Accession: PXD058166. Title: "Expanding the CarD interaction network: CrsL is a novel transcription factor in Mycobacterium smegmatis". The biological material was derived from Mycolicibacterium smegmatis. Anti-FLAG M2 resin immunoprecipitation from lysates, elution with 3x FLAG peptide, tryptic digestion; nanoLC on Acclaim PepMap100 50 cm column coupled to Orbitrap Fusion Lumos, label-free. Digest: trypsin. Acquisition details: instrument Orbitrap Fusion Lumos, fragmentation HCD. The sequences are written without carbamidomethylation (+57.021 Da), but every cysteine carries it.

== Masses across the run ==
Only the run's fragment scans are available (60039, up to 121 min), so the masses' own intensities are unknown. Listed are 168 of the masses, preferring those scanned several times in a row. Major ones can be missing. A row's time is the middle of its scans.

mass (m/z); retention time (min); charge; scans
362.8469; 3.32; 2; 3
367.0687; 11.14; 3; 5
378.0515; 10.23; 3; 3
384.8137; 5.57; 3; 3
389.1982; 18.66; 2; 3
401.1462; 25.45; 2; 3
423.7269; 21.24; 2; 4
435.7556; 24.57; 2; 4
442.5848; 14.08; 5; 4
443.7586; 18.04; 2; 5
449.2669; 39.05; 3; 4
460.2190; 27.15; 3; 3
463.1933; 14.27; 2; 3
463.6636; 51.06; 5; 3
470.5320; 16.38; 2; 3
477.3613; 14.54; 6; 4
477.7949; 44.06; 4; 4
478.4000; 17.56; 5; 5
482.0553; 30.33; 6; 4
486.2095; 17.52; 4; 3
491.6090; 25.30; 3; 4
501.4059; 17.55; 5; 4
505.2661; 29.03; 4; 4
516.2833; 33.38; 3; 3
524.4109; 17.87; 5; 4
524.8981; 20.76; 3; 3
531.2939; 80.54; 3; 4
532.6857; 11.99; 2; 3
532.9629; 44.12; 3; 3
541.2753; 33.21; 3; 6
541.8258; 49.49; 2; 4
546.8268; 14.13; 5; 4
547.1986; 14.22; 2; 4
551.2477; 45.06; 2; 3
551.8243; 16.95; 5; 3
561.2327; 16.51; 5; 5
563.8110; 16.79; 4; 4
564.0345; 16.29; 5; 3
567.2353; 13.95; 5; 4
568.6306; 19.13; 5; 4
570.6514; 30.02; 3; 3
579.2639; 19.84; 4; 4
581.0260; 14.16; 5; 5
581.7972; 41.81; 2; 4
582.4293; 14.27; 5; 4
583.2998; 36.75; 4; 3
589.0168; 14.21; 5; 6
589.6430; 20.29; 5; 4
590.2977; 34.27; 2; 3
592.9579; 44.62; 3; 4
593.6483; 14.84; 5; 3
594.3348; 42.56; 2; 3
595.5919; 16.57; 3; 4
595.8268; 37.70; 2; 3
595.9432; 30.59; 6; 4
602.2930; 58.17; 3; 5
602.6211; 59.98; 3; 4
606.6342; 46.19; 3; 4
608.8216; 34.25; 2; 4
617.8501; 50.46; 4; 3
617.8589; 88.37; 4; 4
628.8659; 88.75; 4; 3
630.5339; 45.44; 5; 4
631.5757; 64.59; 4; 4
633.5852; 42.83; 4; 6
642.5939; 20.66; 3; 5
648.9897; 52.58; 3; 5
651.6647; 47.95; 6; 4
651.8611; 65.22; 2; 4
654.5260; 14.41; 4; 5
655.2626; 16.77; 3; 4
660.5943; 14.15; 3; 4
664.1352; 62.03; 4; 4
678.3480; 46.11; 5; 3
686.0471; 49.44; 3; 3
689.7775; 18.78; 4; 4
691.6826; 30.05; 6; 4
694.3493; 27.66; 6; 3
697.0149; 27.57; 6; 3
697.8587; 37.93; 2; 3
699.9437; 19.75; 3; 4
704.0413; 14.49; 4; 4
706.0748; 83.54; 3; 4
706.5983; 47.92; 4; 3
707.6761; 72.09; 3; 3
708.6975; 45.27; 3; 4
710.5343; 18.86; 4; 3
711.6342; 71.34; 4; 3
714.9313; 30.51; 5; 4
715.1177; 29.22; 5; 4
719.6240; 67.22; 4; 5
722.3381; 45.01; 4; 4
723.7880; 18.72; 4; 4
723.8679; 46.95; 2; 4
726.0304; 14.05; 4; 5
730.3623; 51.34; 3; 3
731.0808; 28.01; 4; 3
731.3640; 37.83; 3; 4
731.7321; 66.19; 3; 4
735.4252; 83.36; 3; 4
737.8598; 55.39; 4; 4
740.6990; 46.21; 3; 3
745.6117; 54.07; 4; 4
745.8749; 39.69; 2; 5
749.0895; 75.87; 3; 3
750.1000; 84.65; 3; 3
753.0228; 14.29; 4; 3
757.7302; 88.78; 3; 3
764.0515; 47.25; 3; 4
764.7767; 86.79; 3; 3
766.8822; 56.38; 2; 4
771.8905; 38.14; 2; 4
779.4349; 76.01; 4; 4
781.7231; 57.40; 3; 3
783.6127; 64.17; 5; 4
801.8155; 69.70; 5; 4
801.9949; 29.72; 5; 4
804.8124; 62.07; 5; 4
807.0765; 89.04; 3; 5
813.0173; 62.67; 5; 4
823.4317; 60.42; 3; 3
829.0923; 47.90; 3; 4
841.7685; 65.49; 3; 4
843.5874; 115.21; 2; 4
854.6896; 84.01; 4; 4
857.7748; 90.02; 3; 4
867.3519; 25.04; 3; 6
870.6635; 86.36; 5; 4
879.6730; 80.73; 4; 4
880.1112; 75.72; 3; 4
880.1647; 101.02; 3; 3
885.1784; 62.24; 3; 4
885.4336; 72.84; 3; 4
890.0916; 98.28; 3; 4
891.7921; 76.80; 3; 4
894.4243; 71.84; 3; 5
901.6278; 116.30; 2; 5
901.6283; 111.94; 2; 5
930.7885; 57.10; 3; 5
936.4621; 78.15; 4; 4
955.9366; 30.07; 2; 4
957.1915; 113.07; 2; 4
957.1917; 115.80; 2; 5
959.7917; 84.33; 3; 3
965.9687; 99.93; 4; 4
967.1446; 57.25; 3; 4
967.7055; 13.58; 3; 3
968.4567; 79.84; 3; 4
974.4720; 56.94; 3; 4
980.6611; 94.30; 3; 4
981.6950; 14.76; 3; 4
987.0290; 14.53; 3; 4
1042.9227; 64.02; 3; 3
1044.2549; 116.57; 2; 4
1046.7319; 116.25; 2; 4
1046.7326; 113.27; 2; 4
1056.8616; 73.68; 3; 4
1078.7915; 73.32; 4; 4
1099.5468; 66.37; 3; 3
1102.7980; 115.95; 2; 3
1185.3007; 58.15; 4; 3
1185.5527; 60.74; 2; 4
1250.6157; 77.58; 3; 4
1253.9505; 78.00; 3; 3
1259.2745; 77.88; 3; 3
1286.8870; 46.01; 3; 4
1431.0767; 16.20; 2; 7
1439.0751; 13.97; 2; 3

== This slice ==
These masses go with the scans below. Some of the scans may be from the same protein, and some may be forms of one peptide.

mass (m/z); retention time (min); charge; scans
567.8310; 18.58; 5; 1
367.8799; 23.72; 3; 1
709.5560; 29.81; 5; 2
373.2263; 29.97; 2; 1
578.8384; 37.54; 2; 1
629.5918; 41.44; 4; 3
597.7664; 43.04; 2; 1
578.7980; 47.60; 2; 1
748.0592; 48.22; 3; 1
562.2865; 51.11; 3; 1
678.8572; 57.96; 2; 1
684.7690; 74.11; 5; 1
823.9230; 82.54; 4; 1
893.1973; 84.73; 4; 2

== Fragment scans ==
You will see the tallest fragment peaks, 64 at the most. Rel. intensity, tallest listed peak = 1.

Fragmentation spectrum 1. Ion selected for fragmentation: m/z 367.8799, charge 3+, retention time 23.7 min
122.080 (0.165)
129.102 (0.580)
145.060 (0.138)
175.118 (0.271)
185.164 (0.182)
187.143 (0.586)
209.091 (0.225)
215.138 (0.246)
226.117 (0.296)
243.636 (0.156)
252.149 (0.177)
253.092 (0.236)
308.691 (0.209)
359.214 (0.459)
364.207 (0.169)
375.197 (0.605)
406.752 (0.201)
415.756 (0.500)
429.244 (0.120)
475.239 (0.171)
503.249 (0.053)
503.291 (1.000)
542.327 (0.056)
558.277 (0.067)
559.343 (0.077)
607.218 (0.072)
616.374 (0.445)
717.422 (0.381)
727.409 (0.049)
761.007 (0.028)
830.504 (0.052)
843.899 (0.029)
What it could be:
- DGVLTIKAER (confident, 99%)
From: Heat shock protein hspX (hspX, I7FFV0)
Matched peaks: 175.118 y1, 375.197 y3, 503.291 y4, 252.149 y4^2+, 616.374 y5, 308.691 y5^2+, 717.422 y6, 359.214 y6^2+, 830.504 y7, 415.756 y7^2+, 243.636 y4-NH3^2+, 406.752 y7-H2O^2+, 145.060 a2, 187.143 LT-CO internal, 215.138 LT internal

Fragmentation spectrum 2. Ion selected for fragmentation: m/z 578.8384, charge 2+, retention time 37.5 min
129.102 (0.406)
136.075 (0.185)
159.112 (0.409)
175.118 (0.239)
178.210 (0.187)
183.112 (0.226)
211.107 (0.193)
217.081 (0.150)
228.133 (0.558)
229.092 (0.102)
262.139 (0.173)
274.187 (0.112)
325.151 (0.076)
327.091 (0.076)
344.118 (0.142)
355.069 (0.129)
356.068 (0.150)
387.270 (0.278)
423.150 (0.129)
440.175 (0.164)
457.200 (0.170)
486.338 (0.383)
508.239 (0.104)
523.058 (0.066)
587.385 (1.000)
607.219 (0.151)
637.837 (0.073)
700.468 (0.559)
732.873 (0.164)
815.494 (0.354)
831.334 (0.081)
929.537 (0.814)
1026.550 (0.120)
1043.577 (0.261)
What it could be:
- INNDLTVIVR (confident, 99%)
From: Integral membrane indolylacetylinositol arabinosyltransferase EmbC (embC, I7FMU5)
Matched peaks: 175.118 y1, 274.187 y2, 387.270 y3, 486.338 y4, 587.385 y5, 700.468 y6, 815.494 y7, 929.537 y8, 1043.577 y9, 228.133 b2, 457.200 b4, 1026.550 y9-NH3, 211.107 b2-NH3, 325.151 b3-NH3, 440.175 b4-NH3, 229.092 NN internal, 344.118 NND internal

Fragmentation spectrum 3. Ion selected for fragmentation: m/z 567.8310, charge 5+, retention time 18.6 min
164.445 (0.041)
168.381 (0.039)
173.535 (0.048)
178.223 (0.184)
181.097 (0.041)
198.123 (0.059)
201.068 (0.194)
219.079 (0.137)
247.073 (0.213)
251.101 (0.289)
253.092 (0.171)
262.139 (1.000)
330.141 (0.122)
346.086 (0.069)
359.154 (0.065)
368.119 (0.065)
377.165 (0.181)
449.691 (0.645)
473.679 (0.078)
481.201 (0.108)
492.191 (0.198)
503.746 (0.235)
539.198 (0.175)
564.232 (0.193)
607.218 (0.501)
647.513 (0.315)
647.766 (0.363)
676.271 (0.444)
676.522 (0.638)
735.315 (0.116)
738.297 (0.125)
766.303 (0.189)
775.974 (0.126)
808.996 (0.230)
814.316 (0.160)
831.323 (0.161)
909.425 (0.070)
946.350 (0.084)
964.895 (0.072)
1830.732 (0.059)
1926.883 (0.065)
What it could be: unassigned

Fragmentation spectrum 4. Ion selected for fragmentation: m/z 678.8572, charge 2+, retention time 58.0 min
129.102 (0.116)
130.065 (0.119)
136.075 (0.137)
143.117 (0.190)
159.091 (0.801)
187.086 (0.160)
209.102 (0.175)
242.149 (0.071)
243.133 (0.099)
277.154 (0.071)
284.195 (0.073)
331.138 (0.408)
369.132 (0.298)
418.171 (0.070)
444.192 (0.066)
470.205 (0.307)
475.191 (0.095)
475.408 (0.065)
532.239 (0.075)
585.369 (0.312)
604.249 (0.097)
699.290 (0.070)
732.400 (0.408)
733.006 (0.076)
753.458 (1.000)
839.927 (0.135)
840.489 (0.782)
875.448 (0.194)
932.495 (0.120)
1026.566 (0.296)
What it could be:
- SGWWSPAPLRLS (fairly confident, 90%)
From: Integral membrane indolylacetylinositol arabinosyltransferase EmbC (embC, I7FMU5)
Matched peaks: 585.369 y5, 753.458 y7, 840.489 y8, 1026.566 y9, 331.138 b3, 604.249 b5, 159.091 W immonium

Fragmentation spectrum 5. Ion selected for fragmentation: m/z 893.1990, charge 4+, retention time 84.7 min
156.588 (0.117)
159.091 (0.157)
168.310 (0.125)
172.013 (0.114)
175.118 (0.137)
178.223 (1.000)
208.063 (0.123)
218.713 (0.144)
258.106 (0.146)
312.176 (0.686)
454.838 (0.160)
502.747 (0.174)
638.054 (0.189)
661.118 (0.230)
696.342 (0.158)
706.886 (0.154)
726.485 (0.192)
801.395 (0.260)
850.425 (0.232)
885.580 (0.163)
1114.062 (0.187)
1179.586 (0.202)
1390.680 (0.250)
What it could be:
- TLQEVVGSSDPVMLDWLVGLAFPCQRPFDHR (tentative, 60%)
From: Integral membrane indolylacetylinositol arabinosyltransferase EmbC (embC, I7FMU5), if the peptide is right
Matched peaks: 175.118 y1, 312.176 y2, 850.425 y14^2+, 1114.062 y18^2+, 1179.586 y19^2+, 159.091 W immonium

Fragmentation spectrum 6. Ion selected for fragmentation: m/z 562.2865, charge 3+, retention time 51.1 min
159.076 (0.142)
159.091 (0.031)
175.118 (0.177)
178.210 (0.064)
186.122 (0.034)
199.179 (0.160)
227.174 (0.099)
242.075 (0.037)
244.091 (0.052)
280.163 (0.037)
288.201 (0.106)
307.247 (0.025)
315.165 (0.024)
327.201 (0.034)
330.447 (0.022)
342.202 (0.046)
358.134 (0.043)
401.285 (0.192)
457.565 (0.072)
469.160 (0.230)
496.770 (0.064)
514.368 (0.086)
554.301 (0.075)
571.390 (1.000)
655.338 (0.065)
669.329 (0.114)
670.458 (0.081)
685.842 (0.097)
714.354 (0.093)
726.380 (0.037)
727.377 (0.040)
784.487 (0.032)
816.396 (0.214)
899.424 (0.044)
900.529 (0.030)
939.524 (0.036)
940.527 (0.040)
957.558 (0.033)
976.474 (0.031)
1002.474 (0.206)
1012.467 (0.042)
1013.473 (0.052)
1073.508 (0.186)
What it could be:
- SAVGPSLAWFDEHIR (confident, 99%)
From: Integral membrane indolylacetylinositol arabinosyltransferase EmbC (embC, I7FMU5)
Matched peaks: 175.118 y1, 288.201 y2, 554.301 y4, 669.329 y5, 816.396 y6, 1002.474 y7, 1073.508 y8, 685.842 y11^2+, 714.354 y12^2+, 159.076 b2, 315.165 b4, 159.091 W immonium

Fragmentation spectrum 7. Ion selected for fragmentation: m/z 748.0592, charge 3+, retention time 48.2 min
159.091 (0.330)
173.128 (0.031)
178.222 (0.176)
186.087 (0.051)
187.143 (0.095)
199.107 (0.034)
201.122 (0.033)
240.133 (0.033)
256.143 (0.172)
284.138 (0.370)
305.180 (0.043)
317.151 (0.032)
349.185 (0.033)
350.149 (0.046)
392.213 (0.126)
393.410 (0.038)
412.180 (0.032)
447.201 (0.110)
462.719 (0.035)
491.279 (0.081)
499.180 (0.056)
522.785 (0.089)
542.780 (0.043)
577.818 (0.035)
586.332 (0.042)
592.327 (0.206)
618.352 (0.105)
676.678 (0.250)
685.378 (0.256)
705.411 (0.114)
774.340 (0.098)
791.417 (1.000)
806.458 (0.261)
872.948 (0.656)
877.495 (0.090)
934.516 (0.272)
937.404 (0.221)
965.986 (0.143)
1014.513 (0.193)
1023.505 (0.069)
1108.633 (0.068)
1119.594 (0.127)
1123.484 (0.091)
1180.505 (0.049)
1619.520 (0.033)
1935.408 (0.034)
What it could be:
- LTPWYPDAQPARLDLGTATR (fairly confident, 90%)
From: Integral membrane indolylacetylinositol arabinosyltransferase EmbC (embC, I7FMU5)
Matched peaks: 618.352 y6, 685.378 y13^2+, 791.417 y15^2+, 872.948 y16^2+, 965.986 y17^2+, 1014.513 y18^2+, 676.678 y18^3+, 187.143 a2, 199.107 TP internal, 256.143 PW-CO internal, 284.138 PW internal, 350.149 WY internal, 412.180 PDAQ internal, 447.201 PWY internal, 159.091 W immonium

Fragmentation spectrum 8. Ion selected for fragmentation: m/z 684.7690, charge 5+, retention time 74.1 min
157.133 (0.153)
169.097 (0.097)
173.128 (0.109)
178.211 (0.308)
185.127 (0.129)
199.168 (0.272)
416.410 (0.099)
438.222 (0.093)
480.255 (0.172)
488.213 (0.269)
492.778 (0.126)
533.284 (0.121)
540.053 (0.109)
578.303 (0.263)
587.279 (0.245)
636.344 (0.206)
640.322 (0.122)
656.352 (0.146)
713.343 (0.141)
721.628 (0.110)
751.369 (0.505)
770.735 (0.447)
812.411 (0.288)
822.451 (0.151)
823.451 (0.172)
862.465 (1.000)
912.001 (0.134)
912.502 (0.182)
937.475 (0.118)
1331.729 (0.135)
What it could be: unknown

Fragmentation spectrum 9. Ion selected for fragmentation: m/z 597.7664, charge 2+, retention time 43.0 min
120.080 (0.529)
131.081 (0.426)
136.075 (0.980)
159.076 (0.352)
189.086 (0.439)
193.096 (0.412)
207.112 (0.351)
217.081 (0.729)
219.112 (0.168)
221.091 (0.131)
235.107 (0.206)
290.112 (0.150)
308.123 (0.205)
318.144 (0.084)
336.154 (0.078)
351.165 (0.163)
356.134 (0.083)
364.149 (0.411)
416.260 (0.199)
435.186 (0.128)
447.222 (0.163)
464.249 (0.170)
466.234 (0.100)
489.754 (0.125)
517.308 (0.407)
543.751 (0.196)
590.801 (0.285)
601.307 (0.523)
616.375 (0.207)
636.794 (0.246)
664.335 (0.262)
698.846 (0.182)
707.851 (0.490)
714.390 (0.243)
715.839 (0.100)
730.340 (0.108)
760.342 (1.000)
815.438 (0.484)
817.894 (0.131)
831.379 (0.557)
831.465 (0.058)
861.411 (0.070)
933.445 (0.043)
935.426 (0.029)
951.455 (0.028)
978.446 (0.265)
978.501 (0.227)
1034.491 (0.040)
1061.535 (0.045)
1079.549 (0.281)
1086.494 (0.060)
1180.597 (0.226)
What it could be:
- SEFAYGSFMR (fairly confident, 90%)
From: Heat shock protein hspX (hspX, I7FFV0)
Matched peaks: 760.342 y6, 831.379 y7, 978.446 y8, 217.081 b2, 364.149 b3, 435.186 b4, 189.086 a2, 336.154 a3, 290.112 YGS-H2O internal, 308.123 YGS internal, 120.080 F immonium, 136.075 Y immonium

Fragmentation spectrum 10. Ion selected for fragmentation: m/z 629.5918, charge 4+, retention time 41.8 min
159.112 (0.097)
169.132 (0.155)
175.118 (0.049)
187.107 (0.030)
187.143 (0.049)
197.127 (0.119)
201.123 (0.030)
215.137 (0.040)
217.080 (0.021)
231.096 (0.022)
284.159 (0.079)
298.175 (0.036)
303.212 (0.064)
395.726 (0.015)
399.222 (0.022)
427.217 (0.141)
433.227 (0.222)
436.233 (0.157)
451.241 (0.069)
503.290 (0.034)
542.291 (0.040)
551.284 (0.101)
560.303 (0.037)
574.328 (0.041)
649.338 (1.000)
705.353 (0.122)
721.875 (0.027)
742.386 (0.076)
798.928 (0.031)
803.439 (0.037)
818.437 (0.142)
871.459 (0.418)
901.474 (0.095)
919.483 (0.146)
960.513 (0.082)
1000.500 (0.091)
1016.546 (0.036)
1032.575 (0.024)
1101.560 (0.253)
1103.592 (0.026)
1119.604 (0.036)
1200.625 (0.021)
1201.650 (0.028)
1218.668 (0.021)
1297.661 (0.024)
What it could be:
- AGYDKGILTISVPVTEPEAAAEKR (confident, 99%)
From: Heat shock protein hspX (hspX, I7FFV0)
Matched peaks: 175.118 y1, 303.212 y2, 503.290 y4, 574.328 y5, 871.459 y8, 436.233 y8^2+, 1000.500 y9, 1200.625 y11, 1297.661 y12, 649.338 y12^2+, 433.227 y12^3+, 742.386 y14^2+, 798.928 y15^2+, 705.353 b7, 818.437 b8, 919.483 b9, 1032.575 b10, 1119.604 b11, 560.303 b11^2+, 1218.668 b12, 1103.592 y21-H2O^2+, 901.474 b9-H2O, 451.241 b9-H2O^2+, 1201.650 b12-NH3, 159.112 SV-CO internal, 169.132 VP-CO internal, 187.107 SV internal, 187.143 LT-CO internal, 197.127 VP internal, 201.123 IS internal, 215.137 LT internal, 231.096 TE internal, 284.159 SVP internal, 298.175 PVT internal, 427.217 PVTE internal

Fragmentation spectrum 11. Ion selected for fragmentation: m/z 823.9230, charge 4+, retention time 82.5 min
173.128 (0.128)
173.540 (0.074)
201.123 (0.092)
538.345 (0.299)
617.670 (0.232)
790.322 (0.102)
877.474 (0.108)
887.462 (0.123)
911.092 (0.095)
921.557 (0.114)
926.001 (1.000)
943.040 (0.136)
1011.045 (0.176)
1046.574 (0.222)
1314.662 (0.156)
What it could be:
- SLFPEMSDFFAGLPSWASIRPVFGDHIIR (tentative, 60%)
From: Heat shock protein hspX (hspX, I7FFV0), if the peptide is right
Matched peaks: 538.345 y4, 877.474 y15^2+, 926.001 y16^2+, 617.670 y16^3+, 1011.045 y18^2+, 1046.574 y19^2+, 201.123 b2, 173.128 a2

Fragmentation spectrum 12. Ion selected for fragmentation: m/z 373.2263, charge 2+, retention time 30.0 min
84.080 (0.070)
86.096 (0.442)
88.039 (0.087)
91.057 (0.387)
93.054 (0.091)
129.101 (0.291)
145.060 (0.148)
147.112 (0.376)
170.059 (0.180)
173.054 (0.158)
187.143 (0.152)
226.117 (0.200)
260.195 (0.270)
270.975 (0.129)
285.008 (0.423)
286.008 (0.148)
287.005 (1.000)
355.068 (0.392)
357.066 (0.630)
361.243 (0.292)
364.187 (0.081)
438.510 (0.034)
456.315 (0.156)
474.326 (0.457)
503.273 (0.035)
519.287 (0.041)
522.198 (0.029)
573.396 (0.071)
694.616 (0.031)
Relative to scan 1, the neutral mass is about 356.18 Da lighter. Moved by the same mass: that scan's y4 to 147.112 (y1 here), y5 to 260.195 (y2 here), y6 to 361.243 (y3 here), y7 to 474.326 (y4 here).
What it could be:
- DGVLTIK (confident, 99%)
From: Heat shock protein hspX (hspX, I7FFV0)
Matched peaks: 147.112 y1, 260.195 y2, 361.243 y3, 474.326 y4, 573.396 y5, 173.054 b2, 129.101 y1-H2O, 456.315 y4-H2O, 88.039 a1, 145.060 a2, 84.080 K-NH3 immonium, 86.096 L/I immonium

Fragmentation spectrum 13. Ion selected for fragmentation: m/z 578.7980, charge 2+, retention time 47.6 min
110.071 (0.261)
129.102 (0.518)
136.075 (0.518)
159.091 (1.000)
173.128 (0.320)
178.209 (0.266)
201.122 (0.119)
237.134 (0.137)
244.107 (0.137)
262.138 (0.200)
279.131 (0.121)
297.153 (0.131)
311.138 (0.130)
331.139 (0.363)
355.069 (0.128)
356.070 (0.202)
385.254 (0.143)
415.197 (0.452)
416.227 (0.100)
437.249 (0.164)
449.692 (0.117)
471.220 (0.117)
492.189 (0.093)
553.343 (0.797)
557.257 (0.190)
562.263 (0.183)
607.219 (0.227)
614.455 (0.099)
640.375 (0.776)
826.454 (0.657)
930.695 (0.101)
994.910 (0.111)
Compared with scan 4, this peptide measures about 200.12 Da lighter. Recurring here: that scan's b3. Shifted by that mass: that scan's y5 to 385.254 (y3 here), y7 to 553.343 (y5 here), y8 to 640.375 (y6 here), y9 to 826.454 (y7 here).
What it could be:
- SGWWSPAPLR (fairly confident, 90%)
From: Integral membrane indolylacetylinositol arabinosyltransferase EmbC (embC, I7FMU5)
Matched peaks: 385.254 y3, 553.343 y5, 640.375 y6, 826.454 y7, 331.139 b3, 244.107 GW internal, 159.091 W immonium

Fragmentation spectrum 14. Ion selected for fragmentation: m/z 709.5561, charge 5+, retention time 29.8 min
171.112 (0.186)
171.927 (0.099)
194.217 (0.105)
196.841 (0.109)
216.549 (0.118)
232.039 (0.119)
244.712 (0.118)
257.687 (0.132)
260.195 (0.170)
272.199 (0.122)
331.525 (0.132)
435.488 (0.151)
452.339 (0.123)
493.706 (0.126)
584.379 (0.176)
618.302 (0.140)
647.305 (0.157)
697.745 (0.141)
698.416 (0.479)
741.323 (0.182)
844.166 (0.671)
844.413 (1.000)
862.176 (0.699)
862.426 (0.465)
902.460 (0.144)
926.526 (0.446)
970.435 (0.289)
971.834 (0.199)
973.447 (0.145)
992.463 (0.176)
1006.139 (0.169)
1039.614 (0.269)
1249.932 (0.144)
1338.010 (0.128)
What it could be: no peptide assigned

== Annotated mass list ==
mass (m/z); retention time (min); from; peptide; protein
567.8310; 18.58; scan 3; unknown; -
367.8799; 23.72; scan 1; DGVLTIKAER; hspX
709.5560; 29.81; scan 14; unknown; -
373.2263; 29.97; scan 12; DGVLTIK; hspX
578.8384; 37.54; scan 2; INNDLTVIVR; embC
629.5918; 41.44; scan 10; AGYDKGILTISVPVTEPEAAAEKR; hspX
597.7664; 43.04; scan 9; SEFAYGSFMR; hspX
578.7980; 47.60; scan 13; SGWWSPAPLR; embC
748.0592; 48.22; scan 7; LTPWYPDAQPARLDLGTATR; embC
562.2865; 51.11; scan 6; SAVGPSLAWFDEHIR; embC
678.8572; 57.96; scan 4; SGWWSPAPLRLS; embC
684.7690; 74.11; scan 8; unknown; -
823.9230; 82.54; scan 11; SLFPEMSDFFAGLPSWASIRPVFGDHIIR (uncertain); hspX, if the peptide is right
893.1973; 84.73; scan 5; TLQEVVGSSDPVMLDWLVGLAFPCQRPFDHR (uncertain); embC, if the peptide is right

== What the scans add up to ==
- Scans 1, 9, 10 and 12: 4 peptides of Heat shock protein hspX (hspX, I7FFV0). These scans cover residues 71-80, 90-99 and 114-137 of its 145 residues. Scan 11 may belong here too.
- Scans 2, 4, 6, 7 and 13: 5 peptides of Integral membrane indolylacetylinositol arabinosyltransferase EmbC (embC, I7FMU5). These scans cover residues 112-121, 490-504 and 1043-1074 of its 1074 residues. Scan 5 may belong here too.